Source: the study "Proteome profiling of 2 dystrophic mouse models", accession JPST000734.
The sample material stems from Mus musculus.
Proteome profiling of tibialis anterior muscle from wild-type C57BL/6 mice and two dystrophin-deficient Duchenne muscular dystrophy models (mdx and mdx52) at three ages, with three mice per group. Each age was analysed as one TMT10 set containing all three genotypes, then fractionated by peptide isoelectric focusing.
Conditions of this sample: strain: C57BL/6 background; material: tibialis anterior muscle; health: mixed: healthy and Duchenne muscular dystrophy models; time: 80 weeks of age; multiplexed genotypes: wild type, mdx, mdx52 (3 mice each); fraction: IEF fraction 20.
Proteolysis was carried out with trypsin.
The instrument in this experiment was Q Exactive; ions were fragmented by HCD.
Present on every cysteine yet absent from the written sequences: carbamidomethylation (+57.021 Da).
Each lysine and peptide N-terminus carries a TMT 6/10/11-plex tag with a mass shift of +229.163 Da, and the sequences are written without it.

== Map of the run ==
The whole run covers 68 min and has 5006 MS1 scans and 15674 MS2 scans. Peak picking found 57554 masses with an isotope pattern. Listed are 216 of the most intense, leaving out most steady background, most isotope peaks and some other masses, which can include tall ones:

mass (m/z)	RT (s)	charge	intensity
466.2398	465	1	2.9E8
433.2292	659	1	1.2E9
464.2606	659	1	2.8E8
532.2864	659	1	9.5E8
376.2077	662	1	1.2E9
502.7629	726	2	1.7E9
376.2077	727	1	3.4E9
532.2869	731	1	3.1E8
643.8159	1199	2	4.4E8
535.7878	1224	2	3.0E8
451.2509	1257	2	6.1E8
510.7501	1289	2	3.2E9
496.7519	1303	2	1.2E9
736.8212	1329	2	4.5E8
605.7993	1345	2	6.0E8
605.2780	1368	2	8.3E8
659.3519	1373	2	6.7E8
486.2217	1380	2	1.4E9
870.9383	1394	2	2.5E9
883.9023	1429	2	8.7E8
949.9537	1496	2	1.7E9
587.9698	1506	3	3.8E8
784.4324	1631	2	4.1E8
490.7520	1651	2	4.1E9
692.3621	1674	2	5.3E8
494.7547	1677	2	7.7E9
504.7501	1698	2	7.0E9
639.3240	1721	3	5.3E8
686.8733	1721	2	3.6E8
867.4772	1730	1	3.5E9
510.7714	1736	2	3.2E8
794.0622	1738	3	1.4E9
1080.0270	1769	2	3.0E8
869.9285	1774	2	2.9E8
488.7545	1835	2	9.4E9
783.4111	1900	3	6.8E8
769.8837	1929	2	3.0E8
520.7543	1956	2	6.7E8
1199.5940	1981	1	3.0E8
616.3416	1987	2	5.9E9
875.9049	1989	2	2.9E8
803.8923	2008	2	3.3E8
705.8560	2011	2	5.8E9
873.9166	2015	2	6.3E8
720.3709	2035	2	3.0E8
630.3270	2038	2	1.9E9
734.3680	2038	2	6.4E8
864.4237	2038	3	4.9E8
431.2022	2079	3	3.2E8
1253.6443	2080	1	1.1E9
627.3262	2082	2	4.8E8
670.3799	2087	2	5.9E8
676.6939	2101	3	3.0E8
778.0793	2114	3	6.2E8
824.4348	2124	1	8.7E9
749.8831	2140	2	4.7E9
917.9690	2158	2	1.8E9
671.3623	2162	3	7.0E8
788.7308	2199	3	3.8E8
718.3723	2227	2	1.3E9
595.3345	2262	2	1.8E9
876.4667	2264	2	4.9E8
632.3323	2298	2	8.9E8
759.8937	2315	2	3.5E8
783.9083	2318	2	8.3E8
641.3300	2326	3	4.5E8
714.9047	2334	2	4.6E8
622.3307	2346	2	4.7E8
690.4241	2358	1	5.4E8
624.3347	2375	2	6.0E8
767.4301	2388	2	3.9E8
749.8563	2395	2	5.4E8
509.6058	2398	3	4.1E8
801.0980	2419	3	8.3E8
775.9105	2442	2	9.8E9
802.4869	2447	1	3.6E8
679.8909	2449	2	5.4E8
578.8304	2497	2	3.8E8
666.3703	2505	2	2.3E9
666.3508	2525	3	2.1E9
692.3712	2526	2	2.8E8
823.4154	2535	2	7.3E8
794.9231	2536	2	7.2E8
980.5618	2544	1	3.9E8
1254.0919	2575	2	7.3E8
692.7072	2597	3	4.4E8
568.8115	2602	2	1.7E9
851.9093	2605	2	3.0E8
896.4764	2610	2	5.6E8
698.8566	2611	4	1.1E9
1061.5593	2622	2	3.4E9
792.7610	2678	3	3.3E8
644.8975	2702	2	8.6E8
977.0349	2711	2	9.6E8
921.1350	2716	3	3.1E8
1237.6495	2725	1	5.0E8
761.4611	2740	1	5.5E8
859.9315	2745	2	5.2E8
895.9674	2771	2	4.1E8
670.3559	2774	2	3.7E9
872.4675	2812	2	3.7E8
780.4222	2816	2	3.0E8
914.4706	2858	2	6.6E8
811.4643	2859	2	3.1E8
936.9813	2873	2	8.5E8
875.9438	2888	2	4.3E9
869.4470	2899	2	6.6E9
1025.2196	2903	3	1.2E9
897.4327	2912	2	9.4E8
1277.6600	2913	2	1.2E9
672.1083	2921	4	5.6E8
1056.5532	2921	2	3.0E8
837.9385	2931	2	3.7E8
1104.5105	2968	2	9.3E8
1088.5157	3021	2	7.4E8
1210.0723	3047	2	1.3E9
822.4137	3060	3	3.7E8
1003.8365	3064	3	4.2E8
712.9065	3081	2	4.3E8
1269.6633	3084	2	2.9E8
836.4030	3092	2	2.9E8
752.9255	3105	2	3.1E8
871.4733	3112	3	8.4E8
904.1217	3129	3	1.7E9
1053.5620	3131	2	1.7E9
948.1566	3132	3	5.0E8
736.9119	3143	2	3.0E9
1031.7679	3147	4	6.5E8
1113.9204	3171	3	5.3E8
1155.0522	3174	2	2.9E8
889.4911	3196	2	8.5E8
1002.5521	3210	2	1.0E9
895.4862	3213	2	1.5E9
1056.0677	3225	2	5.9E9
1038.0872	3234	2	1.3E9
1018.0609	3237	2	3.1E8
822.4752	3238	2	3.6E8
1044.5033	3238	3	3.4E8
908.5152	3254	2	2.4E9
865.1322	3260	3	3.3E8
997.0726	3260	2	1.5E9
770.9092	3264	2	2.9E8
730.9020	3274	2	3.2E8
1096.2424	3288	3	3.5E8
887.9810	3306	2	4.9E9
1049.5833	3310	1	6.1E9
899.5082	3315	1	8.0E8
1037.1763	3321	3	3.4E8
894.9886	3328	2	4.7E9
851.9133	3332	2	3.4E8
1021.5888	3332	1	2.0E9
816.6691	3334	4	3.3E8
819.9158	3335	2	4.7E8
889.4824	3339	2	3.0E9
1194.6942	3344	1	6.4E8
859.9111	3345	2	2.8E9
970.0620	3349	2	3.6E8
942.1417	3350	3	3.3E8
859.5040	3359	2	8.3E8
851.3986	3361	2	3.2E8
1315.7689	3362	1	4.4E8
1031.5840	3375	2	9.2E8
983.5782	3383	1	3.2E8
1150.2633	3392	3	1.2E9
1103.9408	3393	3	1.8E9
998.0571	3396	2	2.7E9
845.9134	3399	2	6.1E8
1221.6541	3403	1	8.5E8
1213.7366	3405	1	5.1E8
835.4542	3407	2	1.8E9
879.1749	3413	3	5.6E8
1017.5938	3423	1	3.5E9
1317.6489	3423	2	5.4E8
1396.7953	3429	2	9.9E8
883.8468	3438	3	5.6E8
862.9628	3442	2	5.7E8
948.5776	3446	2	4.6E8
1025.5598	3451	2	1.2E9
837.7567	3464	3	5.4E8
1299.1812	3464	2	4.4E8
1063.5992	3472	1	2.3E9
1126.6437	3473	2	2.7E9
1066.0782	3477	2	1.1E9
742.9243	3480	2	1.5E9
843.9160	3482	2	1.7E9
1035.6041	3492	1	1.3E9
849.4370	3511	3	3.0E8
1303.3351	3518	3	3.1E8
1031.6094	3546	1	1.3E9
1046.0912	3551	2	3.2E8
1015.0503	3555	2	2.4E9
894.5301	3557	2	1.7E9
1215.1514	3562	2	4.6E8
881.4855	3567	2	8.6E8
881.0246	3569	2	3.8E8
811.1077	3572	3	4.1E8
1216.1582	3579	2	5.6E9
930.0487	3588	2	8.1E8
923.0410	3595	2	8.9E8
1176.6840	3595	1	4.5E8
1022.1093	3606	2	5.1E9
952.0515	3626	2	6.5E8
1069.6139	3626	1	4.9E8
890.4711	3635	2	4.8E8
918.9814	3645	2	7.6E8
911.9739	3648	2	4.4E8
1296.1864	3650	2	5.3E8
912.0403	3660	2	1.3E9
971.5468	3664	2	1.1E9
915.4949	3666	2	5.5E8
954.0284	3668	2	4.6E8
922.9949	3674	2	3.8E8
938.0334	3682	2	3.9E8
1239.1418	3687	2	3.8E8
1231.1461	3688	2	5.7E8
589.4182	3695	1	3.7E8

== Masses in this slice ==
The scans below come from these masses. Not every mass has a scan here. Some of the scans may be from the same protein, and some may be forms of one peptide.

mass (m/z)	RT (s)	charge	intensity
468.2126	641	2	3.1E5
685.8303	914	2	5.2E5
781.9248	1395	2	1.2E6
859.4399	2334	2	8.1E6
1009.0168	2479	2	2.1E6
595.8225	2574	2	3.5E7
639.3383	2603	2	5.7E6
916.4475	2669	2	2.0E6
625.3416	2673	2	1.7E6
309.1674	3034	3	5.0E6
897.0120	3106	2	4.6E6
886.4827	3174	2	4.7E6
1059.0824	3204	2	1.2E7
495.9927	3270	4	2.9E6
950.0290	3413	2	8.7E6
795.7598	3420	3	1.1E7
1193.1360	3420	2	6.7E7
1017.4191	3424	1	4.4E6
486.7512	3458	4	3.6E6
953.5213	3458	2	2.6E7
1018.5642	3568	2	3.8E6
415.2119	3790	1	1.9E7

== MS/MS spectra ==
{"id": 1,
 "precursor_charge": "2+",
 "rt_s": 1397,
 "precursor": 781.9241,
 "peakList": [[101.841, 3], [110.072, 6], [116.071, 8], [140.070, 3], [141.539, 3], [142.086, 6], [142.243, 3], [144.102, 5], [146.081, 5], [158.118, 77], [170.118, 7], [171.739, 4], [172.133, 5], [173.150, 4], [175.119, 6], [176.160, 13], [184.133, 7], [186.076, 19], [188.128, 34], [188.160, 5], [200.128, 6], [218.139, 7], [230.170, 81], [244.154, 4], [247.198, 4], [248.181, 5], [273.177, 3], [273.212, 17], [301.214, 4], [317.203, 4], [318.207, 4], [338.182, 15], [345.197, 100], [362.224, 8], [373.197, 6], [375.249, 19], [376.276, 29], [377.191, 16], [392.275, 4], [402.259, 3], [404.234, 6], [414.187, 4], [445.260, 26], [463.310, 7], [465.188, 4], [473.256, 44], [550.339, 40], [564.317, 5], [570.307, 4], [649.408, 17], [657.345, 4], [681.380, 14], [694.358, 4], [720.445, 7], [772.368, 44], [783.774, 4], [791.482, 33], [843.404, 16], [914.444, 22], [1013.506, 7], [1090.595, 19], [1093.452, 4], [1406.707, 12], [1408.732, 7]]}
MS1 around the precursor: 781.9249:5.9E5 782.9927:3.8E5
Best hit: DQPSDAAVSSK - near certain
Peak annotations: 376.276 [y1], 463.310 [y2], 550.339 [y3], 649.408 [y4], 720.445 [y5], 791.482 [y6], 1090.595 [y9], 345.197 [b1], 473.256 [b2], 570.307 [b3], 657.345 [b4], 772.368 [b5], 843.404 [b6], 914.444 [b7], 1013.506 [b8], 317.203 [a1], 445.260 [a2], 230.170 [whole tag]

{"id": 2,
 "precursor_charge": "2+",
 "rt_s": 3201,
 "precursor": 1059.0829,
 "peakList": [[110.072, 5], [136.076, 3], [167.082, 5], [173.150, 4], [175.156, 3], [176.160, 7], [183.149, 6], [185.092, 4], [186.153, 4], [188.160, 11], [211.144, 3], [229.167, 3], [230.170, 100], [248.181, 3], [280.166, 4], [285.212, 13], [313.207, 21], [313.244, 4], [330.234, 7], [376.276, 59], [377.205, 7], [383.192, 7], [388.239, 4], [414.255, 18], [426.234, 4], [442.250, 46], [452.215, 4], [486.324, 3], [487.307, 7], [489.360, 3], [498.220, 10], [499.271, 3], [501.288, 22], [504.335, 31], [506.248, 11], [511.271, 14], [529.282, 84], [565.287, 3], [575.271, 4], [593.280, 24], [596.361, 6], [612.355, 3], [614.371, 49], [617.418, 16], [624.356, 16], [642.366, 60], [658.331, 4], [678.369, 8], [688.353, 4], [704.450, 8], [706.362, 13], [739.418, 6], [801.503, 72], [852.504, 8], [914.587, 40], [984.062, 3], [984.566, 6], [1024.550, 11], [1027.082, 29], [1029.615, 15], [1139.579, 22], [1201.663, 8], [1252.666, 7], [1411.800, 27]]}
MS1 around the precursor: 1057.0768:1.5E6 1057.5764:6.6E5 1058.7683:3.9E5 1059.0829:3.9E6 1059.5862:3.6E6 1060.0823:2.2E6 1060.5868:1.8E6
Best hit: M(ox)ESLPLGDDLPSLQK - near certain
Peak annotations: 376.276 [y1], 504.335 [y2], 617.418 [y3], 704.450 [y4], 801.503 [y5], 914.587 [y6], 1029.615 [y7], 1201.663 [y9], 1411.800 [y11], 377.205 [b1], 506.248 [b2], 593.280 [b3], 706.362 [b4], 486.324 [y2-H2O], 487.307 [y2-NH3], 442.250 [b2-CH4SO], 529.282 [b3-CH4SO], 575.271 [b3-H2O], 642.366 [b4-CH4SO], 688.353 [b4-H2O], 739.418 [b5-CH4SO], 852.504 [b6-CH4SO], 1024.550 [b8-CH4SO], 1139.579 [b9-CH4SO], 1252.666 [b10-CH4SO], 565.287 [a3], 678.369 [a4], 1027.082 [p-CH4SO++], 383.192 [int PLGD], 426.234 [int PSLQ], 498.220 [int PLGDD], 230.170 [whole tag]

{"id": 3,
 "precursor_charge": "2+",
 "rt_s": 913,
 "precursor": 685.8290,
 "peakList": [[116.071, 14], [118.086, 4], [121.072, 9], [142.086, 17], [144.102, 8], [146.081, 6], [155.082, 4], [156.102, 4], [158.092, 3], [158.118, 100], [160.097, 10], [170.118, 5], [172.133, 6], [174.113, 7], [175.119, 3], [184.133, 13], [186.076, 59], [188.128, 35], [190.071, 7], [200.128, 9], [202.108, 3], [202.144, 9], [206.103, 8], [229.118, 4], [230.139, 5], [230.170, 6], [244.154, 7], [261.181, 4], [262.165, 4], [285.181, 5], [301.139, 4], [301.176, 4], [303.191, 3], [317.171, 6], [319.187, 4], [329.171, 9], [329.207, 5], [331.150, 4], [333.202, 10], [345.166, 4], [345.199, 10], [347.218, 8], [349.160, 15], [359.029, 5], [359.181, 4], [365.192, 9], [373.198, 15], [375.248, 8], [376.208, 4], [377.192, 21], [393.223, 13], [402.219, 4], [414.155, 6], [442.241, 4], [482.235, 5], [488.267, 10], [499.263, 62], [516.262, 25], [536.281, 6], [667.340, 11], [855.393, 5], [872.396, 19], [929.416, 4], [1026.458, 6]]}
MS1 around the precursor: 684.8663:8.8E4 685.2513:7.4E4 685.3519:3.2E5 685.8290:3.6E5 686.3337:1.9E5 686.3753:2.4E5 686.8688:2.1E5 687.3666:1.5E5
Best hit: DGNPGSDGPP(ox)GR - likely
Peak annotations: 175.119 [y1], 442.241 [y4], 499.263 [y5], 855.393 [y9], 345.199 [b1], 402.219 [b2], 516.262 [b3], 872.396 [b7], 929.416 [b8], 158.092 [y1-NH3], 482.235 [y5-NH3], 488.267 [a3], 230.170 [whole tag]

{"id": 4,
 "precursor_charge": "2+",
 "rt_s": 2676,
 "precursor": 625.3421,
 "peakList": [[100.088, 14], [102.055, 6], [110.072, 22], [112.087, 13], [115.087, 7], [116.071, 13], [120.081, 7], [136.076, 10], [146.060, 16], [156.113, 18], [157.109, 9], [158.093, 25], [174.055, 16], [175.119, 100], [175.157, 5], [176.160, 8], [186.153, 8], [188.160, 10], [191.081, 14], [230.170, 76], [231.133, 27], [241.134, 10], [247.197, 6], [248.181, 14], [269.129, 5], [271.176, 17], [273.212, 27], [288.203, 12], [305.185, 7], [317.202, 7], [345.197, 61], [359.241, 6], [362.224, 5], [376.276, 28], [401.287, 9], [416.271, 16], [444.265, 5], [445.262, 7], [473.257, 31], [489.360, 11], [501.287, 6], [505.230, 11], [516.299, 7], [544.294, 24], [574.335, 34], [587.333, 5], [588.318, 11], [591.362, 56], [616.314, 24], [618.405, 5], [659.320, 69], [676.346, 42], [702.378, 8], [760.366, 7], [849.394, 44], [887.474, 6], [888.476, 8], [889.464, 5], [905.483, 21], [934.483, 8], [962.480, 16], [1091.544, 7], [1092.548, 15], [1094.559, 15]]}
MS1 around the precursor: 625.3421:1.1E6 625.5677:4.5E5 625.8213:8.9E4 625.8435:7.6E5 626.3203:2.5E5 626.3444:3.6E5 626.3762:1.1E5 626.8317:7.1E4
Best hit: DQADW(kyn)LLR - very likely
Peak annotations: 175.119 [y1], 288.203 [y2], 401.287 [y3], 591.362 [y4], 905.483 [y7], 345.197 [b1], 473.257 [b2], 544.294 [b3], 659.320 [b4], 849.394 [b5], 962.480 [b6], 157.109 [y1-H2O], 158.093 [y1-NH3], 271.176 [y2-NH3], 574.335 [y4-NH3], 887.474 [y7-H2O], 317.202 [a1], 445.262 [a2], 516.299 [a3], 934.483 [a6], 112.087 [immonium R-NH3], 230.170 [whole tag]

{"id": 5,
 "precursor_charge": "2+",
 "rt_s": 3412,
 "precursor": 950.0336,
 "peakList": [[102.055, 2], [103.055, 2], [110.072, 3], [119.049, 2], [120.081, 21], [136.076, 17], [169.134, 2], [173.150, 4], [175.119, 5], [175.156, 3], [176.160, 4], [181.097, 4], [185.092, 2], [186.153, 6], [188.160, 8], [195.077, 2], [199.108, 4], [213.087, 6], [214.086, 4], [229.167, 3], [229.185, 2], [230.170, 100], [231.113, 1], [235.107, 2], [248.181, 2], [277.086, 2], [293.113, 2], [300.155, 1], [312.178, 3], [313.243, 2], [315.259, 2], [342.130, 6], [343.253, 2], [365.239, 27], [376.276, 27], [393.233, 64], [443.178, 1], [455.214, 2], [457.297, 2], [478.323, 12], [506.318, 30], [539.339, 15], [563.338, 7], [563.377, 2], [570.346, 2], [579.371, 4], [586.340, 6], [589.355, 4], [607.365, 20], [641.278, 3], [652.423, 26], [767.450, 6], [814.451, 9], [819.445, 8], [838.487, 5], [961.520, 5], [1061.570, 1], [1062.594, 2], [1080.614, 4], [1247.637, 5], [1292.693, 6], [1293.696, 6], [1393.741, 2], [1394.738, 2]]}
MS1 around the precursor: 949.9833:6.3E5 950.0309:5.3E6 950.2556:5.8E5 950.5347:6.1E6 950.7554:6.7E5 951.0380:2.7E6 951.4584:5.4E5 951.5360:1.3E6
Best hit: YITPDQ(deam)LADLYK - near certain
Peak annotations: 376.276 [y1], 539.339 [y2], 652.423 [y3], 767.450 [y4], 838.487 [y5], 1080.614 [y7], 1292.693 [y9], 1393.741 [y10], 393.233 [b1], 506.318 [b2], 607.365 [b3], 819.445 [b5], 1061.570 [b7], 1247.637 [b9], 1062.594 [y7-H2O], 589.355 [b3-H2O], 365.239 [a1], 478.323 [a2], 579.371 [a3], 181.097 [int TP-H2O], 185.092 [int PD-CO], 199.108 [int TP], 213.087 [int PD], 300.155 [int LAD], 342.130 [int PDQ(deam)], 443.178 [int TPDQ(deam)], 455.214 [int PDQ(deam)L], 641.278 [int PDQ(deam)LAD], 136.076 [immonium Y], 230.170 [whole tag], 1293.696 [y9 isotope], 1394.738 [y10 isotope]

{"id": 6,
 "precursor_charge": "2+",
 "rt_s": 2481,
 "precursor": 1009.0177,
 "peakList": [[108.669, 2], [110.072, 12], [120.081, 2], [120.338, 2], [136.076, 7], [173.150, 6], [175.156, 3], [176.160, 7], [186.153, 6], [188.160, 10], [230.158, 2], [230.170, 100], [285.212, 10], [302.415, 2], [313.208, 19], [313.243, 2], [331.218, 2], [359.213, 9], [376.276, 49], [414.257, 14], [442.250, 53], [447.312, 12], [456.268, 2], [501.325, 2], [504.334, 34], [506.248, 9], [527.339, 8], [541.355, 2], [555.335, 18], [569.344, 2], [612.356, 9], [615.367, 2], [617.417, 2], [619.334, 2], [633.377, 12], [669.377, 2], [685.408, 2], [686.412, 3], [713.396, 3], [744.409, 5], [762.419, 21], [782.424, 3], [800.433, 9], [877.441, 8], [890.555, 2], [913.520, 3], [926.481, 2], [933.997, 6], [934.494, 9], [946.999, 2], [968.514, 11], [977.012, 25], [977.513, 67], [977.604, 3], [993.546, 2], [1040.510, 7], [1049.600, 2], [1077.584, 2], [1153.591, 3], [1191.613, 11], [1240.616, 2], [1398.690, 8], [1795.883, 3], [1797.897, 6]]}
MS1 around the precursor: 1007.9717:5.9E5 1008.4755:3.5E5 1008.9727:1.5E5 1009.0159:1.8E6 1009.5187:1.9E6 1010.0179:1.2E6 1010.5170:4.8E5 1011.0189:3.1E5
Best hit: M(ox)EIGTSLYDEEGAK - near certain
Peak annotations: 376.276 [y1], 447.312 [y2], 504.334 [y3], 633.377 [y4], 762.419 [y5], 877.441 [y6], 1040.510 [y7], 1153.591 [y8], 1240.616 [y9], 1398.690 [y11], 506.248 [b2], 619.334 [b3], 977.513 [b7], 615.367 [y4-H2O], 744.409 [y5-H2O], 442.250 [b2-CH4SO], 555.335 [b3-CH4SO], 612.356 [b4-CH4SO], 800.433 [b6-CH4SO], 913.520 [b7-CH4SO], 1191.613 [b9-CH4SO], 977.012 [p-CH4SO++], 136.076 [immonium Y], 230.170 [whole tag]

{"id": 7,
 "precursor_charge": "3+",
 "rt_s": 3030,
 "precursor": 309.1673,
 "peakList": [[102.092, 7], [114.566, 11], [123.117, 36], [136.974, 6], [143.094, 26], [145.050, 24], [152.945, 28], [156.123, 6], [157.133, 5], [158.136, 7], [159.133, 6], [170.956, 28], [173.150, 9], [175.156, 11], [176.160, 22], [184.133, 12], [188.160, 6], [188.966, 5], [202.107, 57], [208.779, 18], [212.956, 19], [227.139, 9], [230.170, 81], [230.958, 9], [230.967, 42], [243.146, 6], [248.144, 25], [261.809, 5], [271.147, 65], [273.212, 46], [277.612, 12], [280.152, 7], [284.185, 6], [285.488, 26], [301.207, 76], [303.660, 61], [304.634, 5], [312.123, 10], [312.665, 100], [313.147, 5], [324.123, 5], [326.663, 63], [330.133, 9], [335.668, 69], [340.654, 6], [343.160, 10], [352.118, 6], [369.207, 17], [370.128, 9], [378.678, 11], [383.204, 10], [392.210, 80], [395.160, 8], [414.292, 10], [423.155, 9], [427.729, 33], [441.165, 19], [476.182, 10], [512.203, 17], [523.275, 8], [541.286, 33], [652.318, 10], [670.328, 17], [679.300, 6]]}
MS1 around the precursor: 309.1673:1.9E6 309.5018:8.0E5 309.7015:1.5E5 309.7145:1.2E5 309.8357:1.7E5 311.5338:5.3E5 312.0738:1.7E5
Best hit: ALAELAA with a calcium ion in place of two protons (+37.947 Da); the site is not settled - toss-up
Peak annotations: 441.165 [y4], 512.203 [y5], 301.207 [b1], 414.292 [b2], 652.318 [b4], 423.155 [y4-H2O], 273.212 [a1], 230.170 [whole tag]

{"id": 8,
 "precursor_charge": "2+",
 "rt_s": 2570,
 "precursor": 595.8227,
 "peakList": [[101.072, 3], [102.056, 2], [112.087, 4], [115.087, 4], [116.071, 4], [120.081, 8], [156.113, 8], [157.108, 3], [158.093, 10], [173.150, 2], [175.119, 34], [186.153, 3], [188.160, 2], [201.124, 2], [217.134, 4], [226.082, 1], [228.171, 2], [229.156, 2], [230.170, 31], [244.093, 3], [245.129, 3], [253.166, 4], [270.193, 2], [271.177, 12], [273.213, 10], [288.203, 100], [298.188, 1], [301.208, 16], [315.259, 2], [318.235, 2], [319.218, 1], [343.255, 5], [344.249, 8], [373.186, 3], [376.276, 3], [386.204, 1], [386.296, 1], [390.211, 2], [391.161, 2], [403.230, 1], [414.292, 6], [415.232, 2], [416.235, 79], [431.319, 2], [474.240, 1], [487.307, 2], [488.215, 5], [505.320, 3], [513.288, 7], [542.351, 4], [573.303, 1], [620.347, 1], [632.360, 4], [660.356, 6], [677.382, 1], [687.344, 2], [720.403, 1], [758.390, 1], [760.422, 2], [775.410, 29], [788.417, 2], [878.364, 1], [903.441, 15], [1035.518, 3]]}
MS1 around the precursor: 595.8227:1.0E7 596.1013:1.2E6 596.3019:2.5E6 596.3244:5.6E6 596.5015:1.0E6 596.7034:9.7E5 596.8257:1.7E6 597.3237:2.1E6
Best hit: ADPFQDLR - near certain
Peak annotations: 175.119 [y1], 288.203 [y2], 403.230 [y3], 775.410 [y6], 301.208 [b1], 416.235 [b2], 513.288 [b3], 660.356 [b4], 788.417 [b5], 903.441 [b6], 157.108 [y1-H2O], 158.093 [y1-NH3], 270.193 [y2-H2O], 271.177 [y2-NH3], 386.204 [y3-NH3], 758.390 [y6-NH3], 273.213 [a1], 632.360 [a4], 760.422 [a5], 217.134 [int PF-CO], 244.093 [int QD], 245.129 [int PF], 373.186 [int PFQ], 391.161 [int FQD], 488.215 [int DPFQ], 101.072 [immonium Q], 112.087 [immonium R-NH3], 120.081 [immonium F], 230.170 [whole tag]

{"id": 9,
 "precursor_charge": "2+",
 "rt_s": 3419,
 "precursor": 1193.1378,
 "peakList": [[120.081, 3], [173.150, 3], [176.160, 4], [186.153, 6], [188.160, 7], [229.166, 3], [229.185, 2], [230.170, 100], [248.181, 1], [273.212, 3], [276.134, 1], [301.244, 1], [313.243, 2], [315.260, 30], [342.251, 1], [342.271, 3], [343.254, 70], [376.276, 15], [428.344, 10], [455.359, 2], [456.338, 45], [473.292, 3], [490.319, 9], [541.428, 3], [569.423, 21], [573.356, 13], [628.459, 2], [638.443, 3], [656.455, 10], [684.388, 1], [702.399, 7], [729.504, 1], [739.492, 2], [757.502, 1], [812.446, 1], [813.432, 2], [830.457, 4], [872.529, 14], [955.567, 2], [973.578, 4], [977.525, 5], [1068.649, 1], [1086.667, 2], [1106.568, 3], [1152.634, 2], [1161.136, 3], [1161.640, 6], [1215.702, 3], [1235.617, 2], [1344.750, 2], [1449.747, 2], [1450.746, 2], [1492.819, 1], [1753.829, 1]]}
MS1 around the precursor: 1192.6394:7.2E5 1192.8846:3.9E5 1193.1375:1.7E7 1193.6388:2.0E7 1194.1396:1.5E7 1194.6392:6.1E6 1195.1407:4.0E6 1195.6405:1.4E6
Best hit: LILSTDTLEEFQEM(ox)NK - near certain
Peak annotations: 376.276 [y1], 490.319 [y2], 343.254 [b1], 456.338 [b2], 569.423 [b3], 656.455 [b4], 757.502 [b5], 872.529 [b6], 973.578 [b7], 1086.667 [b8], 1215.702 [b9], 1344.750 [b10], 473.292 [y2-NH3], 573.356 [y3-CH4SO], 702.399 [y4-CH4SO], 830.457 [y5-CH4SO], 977.525 [y6-CH4SO], 1106.568 [y7-CH4SO], 1235.617 [y8-CH4SO], 1449.747 [y10-CH4SO], 638.443 [b4-H2O], 739.492 [b5-H2O], 955.567 [b7-H2O], 1068.649 [b8-H2O], 315.260 [a1], 428.344 [a2], 541.428 [a3], 628.459 [a4], 729.504 [a5], 1161.136 [p-CH4SO++], 276.134 [int FQ], 120.081 [immonium F], 230.170 [whole tag], 1161.640 [p-CH4SO++ isotope], 1450.746 [y10-CH4SO isotope]

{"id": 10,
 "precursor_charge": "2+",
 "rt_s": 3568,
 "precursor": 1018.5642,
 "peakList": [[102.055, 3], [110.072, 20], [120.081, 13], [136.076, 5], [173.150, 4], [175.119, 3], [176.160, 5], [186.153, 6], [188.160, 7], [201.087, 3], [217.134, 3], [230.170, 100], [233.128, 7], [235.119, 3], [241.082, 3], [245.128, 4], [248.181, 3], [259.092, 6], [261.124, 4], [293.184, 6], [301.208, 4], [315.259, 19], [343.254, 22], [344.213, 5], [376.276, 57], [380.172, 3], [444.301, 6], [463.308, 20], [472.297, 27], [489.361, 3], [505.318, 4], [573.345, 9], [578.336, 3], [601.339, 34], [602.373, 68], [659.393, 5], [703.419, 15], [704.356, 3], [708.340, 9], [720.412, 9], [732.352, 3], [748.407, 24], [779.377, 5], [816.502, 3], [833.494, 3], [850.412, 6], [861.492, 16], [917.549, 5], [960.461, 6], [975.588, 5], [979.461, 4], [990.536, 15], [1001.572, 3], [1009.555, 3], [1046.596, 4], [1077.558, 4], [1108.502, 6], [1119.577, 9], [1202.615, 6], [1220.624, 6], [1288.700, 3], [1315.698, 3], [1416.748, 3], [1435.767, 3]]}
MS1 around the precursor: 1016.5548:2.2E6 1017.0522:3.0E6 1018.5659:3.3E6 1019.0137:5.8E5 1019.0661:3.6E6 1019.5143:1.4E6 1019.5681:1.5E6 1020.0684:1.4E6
Best hit: IEEFLEETLTPEK - near certain
Peak annotations: 376.276 [y1], 505.318 [y2], 602.373 [y3], 703.419 [y4], 816.502 [y5], 917.549 [y6], 1046.596 [y7], 343.254 [b1], 472.297 [b2], 601.339 [b3], 748.407 [b4], 861.492 [b5], 990.536 [b6], 1119.577 [b7], 1220.624 [b8], 1202.615 [b8-H2O], 1315.698 [b9-H2O], 1416.748 [b10-H2O], 315.259 [a1], 444.301 [a2], 573.345 [a3], 720.412 [a4], 833.494 [a5], 1009.555 [p-H2O++], 241.082 [int EE-H2O], 259.092 [int EE], 102.055 [immonium E], 120.081 [immonium F], 230.170 [whole tag]

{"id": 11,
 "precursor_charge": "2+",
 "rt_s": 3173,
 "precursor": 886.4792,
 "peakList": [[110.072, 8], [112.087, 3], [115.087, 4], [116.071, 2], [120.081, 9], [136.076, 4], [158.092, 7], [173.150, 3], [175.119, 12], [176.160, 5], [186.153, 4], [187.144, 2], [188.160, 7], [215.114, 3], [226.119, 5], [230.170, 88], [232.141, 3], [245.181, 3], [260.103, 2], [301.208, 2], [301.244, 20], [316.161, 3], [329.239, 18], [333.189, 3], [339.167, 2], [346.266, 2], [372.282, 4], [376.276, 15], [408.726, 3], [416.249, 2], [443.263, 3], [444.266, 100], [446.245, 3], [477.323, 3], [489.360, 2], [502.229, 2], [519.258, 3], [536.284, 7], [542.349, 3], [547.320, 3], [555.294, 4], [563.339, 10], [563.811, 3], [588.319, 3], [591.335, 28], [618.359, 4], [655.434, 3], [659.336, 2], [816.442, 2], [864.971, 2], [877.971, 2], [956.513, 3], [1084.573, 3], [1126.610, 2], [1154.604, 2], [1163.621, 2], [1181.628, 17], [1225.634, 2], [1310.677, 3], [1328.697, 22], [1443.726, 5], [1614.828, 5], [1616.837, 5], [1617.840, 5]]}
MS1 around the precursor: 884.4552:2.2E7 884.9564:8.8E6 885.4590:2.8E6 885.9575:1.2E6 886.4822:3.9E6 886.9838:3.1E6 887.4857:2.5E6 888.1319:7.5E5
Best hit: VDFPQD(-h2o)QLATLTGR - very likely
Peak annotations: 175.119 [y1], 232.141 [y2], 333.189 [y3], 547.320 [y5], 618.359 [y6], 956.513 [y9], 1084.573 [y10], 1181.628 [y11], 1328.697 [y12], 1443.726 [y13], 329.239 [b1], 444.266 [b2], 591.335 [b3], 816.442 [b5], 1154.604 [b8], 1225.634 [b9], 158.092 [y1-NH3], 215.114 [y2-NH3], 316.161 [y3-NH3], 1163.621 [y11-H2O], 1310.677 [y12-H2O], 301.244 [a1], 563.339 [a3], 1126.610 [a8], 877.971 [p-NH3++], 226.119 [int PQ], 339.167 [int D(-h2o)QL], 112.087 [immonium R-NH3], 120.081 [immonium F], 230.170 [whole tag]

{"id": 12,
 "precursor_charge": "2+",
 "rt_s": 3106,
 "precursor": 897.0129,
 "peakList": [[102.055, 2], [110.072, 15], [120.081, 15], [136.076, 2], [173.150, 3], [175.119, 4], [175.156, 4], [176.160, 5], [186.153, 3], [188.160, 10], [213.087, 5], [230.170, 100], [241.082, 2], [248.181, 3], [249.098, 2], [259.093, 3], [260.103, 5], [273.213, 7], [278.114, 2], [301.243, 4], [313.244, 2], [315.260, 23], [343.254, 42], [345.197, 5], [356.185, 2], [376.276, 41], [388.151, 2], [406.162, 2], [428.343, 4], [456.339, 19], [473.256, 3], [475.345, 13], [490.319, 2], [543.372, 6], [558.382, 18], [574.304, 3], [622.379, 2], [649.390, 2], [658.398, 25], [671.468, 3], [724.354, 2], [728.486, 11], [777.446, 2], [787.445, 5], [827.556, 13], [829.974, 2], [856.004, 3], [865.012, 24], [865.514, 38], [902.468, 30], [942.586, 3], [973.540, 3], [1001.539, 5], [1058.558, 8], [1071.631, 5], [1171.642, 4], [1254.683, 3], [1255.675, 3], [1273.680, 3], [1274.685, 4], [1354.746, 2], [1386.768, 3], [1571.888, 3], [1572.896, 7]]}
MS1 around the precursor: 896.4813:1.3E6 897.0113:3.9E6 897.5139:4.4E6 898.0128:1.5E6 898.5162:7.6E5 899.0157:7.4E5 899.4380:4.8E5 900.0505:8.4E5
Best hit: LLSDEDVGLM(ox)VK - near certain
Peak annotations: 376.276 [y1], 475.345 [y2], 622.379 [y3], 343.254 [b1], 456.339 [b2], 543.372 [b3], 658.398 [b4], 787.445 [b5], 902.468 [b6], 1001.539 [b7], 1058.558 [b8], 1171.642 [b9], 558.382 [y3-CH4SO], 671.468 [y4-CH4SO], 728.486 [y5-CH4SO], 827.556 [y6-CH4SO], 942.586 [y7-CH4SO], 1071.631 [y8-CH4SO], 1273.680 [y10-CH4SO], 1386.768 [y11-CH4SO], 1254.683 [b10-CH4SO], 315.260 [a1], 428.343 [a2], 973.540 [a7], 865.012 [p-CH4SO++], 102.055 [immonium E], 230.170 [whole tag], 865.514 [p-CH4SO++ isotope], 1255.675 [b10-CH4SO isotope], 1274.685 [y10-CH4SO isotope]

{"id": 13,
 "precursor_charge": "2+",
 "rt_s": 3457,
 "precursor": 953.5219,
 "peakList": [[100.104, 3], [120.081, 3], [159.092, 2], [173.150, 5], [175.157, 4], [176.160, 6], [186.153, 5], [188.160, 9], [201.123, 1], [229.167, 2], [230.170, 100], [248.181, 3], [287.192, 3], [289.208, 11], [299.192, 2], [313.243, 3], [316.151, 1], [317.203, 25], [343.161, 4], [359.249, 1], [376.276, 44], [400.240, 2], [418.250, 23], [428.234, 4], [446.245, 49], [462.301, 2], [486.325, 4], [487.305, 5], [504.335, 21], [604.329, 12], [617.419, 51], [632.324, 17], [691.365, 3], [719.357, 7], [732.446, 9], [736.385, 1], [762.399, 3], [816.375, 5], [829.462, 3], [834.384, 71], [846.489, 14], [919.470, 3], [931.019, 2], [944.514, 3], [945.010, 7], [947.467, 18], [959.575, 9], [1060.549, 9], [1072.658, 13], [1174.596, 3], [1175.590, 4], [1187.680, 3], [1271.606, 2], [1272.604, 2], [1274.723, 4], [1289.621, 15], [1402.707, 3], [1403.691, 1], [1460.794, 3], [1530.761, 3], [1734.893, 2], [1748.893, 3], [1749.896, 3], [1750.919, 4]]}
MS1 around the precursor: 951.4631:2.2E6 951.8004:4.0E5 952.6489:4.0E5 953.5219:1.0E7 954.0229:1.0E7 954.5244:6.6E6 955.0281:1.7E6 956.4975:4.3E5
Best hit: SEWSDLLNDLQK - near certain
Peak annotations: 376.276 [y1], 504.335 [y2], 617.419 [y3], 732.446 [y4], 846.489 [y5], 959.575 [y6], 1072.658 [y7], 1187.680 [y8], 1274.723 [y9], 1460.794 [y10], 317.203 [b1], 446.245 [b2], 632.324 [b3], 719.357 [b4], 834.384 [b5], 947.467 [b6], 1060.549 [b7], 1174.596 [b8], 1289.621 [b9], 1402.707 [b10], 1530.761 [b11], 359.249 [y1-NH3], 486.325 [y2-H2O], 487.305 [y2-NH3], 829.462 [y5-NH3], 428.234 [b2-H2O], 816.375 [b5-H2O], 1271.606 [b9-H2O], 1272.604 [b9-NH3], 289.208 [a1], 418.250 [a2], 604.329 [a3], 691.365 [a4], 919.470 [a6], 944.514 [p-H2O++], 945.010 [p-NH3++], 316.151 [int SDL], 343.161 [int LND], 159.092 [immonium W], 230.170 [whole tag], 1175.590 [b8 isotope]

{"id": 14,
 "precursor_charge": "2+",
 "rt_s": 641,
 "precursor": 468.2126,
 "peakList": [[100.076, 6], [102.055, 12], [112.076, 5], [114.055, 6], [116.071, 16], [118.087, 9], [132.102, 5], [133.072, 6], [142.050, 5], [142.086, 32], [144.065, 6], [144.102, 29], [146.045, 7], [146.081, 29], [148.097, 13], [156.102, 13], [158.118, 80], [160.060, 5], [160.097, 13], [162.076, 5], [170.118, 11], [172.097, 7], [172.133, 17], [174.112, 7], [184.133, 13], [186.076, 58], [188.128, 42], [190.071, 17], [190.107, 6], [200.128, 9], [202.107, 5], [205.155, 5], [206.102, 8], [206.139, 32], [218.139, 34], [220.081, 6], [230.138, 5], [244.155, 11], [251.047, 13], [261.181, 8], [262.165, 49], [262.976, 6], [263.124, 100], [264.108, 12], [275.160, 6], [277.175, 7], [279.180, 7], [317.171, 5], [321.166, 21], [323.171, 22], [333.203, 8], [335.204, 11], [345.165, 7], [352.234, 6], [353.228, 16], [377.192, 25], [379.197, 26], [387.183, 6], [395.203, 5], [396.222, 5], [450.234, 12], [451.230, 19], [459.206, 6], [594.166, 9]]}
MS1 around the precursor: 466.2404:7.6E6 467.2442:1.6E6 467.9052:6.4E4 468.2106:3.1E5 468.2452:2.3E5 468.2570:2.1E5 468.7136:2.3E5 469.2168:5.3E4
Best hit: not identified

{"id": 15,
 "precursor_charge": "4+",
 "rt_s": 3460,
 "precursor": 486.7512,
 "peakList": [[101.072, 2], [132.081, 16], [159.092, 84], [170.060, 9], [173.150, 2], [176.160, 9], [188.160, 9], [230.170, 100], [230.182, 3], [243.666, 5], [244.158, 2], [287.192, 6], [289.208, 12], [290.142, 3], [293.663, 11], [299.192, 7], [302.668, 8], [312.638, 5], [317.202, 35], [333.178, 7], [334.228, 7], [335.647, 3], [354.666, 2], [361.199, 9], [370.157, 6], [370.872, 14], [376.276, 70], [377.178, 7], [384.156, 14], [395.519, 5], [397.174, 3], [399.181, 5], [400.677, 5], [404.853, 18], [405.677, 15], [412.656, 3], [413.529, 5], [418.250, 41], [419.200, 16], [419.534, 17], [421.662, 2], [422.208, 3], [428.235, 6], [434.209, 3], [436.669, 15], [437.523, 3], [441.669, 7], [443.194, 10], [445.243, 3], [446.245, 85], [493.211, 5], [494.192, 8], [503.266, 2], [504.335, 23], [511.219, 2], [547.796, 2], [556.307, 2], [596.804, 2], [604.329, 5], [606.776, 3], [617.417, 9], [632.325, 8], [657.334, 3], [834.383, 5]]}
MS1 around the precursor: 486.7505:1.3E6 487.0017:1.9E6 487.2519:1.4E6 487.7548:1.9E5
Relative to scan 13, the neutral mass is about 37.95 Da heavier. Recurring here: that scan's b1, b2, b3, b5, y1, y2 and y3.
Best hit: SEWSDLLNDLQK + a calcium ion in place of two protons (+37.947 Da) (site open) - very likely
Peak annotations: 376.276 [y1], 504.335 [y2], 617.417 [y3], 317.202 [b1], 446.245 [b2], 632.325 [b3], 834.383 [b5], 244.158 [y2-NH3++], 434.209 [y5-NH3++], 428.235 [b2-H2O], 289.208 [a1], 418.250 [a2], 604.329 [a3], 494.192 [int LLND(ca)], 101.072 [immonium Q], 159.092 [immonium W], 230.170 [whole tag]

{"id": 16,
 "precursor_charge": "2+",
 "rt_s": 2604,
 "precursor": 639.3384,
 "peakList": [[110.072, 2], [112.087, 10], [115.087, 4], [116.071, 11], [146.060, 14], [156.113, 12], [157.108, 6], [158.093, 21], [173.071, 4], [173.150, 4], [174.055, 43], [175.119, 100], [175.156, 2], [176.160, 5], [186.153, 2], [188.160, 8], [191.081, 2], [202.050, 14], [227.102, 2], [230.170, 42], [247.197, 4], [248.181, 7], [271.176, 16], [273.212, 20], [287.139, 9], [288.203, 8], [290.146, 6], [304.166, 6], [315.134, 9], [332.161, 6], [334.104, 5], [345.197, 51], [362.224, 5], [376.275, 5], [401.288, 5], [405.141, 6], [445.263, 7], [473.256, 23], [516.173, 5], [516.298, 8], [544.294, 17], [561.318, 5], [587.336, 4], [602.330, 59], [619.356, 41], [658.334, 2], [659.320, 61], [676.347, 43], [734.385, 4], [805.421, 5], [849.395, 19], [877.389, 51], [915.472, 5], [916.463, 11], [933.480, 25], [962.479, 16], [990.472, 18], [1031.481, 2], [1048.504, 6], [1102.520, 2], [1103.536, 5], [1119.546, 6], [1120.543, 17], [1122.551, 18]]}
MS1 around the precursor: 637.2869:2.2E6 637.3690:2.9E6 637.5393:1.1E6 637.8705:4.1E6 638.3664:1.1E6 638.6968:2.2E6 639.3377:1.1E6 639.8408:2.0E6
Relative to scan 4, the neutral mass is about 27.99 Da heavier. The peaks in common include that scan's b1, b2, b3, b4, y1, y2 and y3. Shifted by that mass: that scan's b5 to 877.389, b6 to 990.472, y4 to 619.356, y7 to 933.480.
Best hit: DQADW(diox)LLR - very likely
Peak annotations: 175.119 [y1], 288.203 [y2], 401.288 [y3], 619.356 [y4], 734.385 [y5], 805.421 [y6], 933.480 [y7], 345.197 [b1], 473.256 [b2], 544.294 [b3], 659.320 [b4], 877.389 [b5], 990.472 [b6], 157.108 [y1-H2O], 158.093 [y1-NH3], 271.176 [y2-NH3], 602.330 [y4-NH3], 915.472 [y7-H2O], 445.263 [a2], 516.298 [a3], 849.395 [a5], 962.479 [a6], 304.166 [int W(diox)L-CO], 332.161 [int W(diox)L], 334.104 [int DW(diox)], 405.141 [int ADW(diox)], 112.087 [immonium R-NH3], 230.170 [whole tag]

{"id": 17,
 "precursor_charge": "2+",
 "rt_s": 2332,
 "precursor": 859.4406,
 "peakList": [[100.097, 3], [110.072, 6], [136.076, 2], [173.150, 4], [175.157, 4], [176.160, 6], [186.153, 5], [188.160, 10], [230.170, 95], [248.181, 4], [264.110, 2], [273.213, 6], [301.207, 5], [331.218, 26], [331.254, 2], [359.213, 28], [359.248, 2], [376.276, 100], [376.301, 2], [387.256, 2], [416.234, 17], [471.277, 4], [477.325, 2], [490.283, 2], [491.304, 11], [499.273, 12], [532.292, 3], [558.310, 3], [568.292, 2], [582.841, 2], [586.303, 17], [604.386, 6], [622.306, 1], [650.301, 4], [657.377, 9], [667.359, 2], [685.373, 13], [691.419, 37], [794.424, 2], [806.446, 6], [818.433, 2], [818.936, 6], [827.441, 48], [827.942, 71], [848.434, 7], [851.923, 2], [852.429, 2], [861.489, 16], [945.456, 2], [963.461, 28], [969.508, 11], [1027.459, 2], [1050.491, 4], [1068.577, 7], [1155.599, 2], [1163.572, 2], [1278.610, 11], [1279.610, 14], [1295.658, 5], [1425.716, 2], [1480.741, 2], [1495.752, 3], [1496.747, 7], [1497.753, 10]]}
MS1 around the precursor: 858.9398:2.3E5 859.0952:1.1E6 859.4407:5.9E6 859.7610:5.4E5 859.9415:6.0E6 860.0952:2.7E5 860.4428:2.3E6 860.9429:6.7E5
Best hit: EGM(ox)SVYDSLDK - near certain
Peak annotations: 376.276 [y1], 491.304 [y2], 604.386 [y3], 691.419 [y4], 806.446 [y5], 969.508 [y6], 1068.577 [y7], 1155.599 [y8], 359.213 [b1], 416.234 [b2], 650.301 [b4], 1027.459 [b7], 359.248 [y1-NH3], 499.273 [b3-CH4SO], 586.303 [b4-CH4SO], 685.373 [b5-CH4SO], 848.434 [b6-CH4SO], 963.461 [b7-CH4SO], 1050.491 [b8-CH4SO], 1163.572 [b9-CH4SO], 1278.610 [b10-CH4SO], 331.218 [a1], 622.306 [a4], 827.441 [p-CH4SO++], 136.076 [immonium Y], 230.170 [whole tag], 827.942 [p-CH4SO++ isotope], 1279.610 [b10-CH4SO isotope]

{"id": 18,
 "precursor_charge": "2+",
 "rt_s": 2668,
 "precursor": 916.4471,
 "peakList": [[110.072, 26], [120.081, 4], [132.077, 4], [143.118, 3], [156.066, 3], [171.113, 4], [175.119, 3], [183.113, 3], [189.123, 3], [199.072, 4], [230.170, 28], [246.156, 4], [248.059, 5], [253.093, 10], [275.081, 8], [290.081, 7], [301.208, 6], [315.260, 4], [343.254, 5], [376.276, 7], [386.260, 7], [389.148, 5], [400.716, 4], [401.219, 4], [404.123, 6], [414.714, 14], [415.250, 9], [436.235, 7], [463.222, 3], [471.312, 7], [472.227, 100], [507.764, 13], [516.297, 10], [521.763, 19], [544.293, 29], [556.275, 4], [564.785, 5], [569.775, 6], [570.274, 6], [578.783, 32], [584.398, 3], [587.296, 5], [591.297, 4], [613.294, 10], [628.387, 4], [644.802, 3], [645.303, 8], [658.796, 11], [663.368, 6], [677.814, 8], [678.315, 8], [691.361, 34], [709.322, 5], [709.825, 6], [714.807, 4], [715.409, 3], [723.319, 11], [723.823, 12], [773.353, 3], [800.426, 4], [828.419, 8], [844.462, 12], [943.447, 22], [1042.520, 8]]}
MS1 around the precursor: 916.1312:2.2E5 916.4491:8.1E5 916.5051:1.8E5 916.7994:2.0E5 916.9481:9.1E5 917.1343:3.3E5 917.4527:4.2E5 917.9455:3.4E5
Best hit: ANEFHDVNCEVVAV - near certain
Peak annotations: 189.123 [y2], 516.297 [y5], 644.802 [y11++], 709.322 [y12++], 301.208 [b1], 415.250 [b2], 544.293 [b3], 691.361 [b4], 828.419 [b5], 943.447 [b6], 1042.520 [b7], 521.763 [b7++], 578.783 [b8++], 658.796 [b9++], 723.319 [b10++], 171.113 [y2-H2O], 773.353 [y7-NH3], 569.775 [b8-H2O++], 570.274 [b8-NH3++], 714.807 [b10-NH3++], 663.368 [a4], 800.426 [a5], 253.093 [int HD], 275.081 [int NC], 290.081 [int CE], 389.148 [int CEV], 404.123 [int NCE], 110.072 [immonium H], 120.081 [immonium F], 230.170 [whole tag], 709.825 [y12++ isotope], 723.823 [b10++ isotope]

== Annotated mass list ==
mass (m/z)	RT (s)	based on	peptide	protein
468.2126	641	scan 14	unknown	-
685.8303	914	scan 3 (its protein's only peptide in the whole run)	DGNPGSDGPP(ox)GR (uncertain)	Col1a2, if the peptide is right (rests on one peptide)
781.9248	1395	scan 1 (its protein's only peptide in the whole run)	DQPSDAAVSSK	Mapk9 (rests on one peptide)
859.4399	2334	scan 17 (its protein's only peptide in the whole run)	EGM(ox)SVYDSLDK	Araf (rests on one peptide)
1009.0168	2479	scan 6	M(ox)EIGTSLYDEEGAK	Pgk1
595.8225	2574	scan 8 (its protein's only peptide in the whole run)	ADPFQDLR	Sgcg (rests on one peptide)
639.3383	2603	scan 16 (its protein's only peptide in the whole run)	DQADW(diox)LLR	Adcy9 (rests on one peptide)
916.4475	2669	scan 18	ANEFHDVNCEVVAV	Prdx3
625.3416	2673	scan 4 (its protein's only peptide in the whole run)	DQADW(kyn)LLR	Adcy9 (rests on one peptide)
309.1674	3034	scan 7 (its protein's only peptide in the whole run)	ALAELAA, carrying a calcium ion in place of two protons (+37.947 Da) at an undetermined site (only a guess)	Gsn, if the peptide is right (rests on one peptide)
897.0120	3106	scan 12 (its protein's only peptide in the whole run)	LLSDEDVGLM(ox)VK	Ncf4 (rests on one peptide)
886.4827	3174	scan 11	VDFPQD(-h2o)QLATLTGR	Mdh2
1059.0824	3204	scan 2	M(ox)ESLPLGDDLPSLQK	Utrn
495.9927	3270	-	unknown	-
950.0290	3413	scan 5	YITPDQ(deam)LADLYK	Eno1
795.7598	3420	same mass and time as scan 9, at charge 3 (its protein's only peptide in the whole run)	LILSTDTLEEFQEM(ox)NK	Uqcc2 (rests on one peptide)
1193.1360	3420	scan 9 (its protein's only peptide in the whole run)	LILSTDTLEEFQEM(ox)NK	Uqcc2 (rests on one peptide)
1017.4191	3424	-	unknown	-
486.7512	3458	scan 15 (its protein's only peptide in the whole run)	SEWSDLLNDLQK with a calcium ion in place of two protons (+37.947 Da) (unlocalised)	Pfkm (rests on one peptide)
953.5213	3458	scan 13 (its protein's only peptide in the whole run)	SEWSDLLNDLQK	Pfkm (rests on one peptide)
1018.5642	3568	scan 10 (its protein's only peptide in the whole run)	IEEFLEETLTPEK	Clic5 (rests on one peptide)
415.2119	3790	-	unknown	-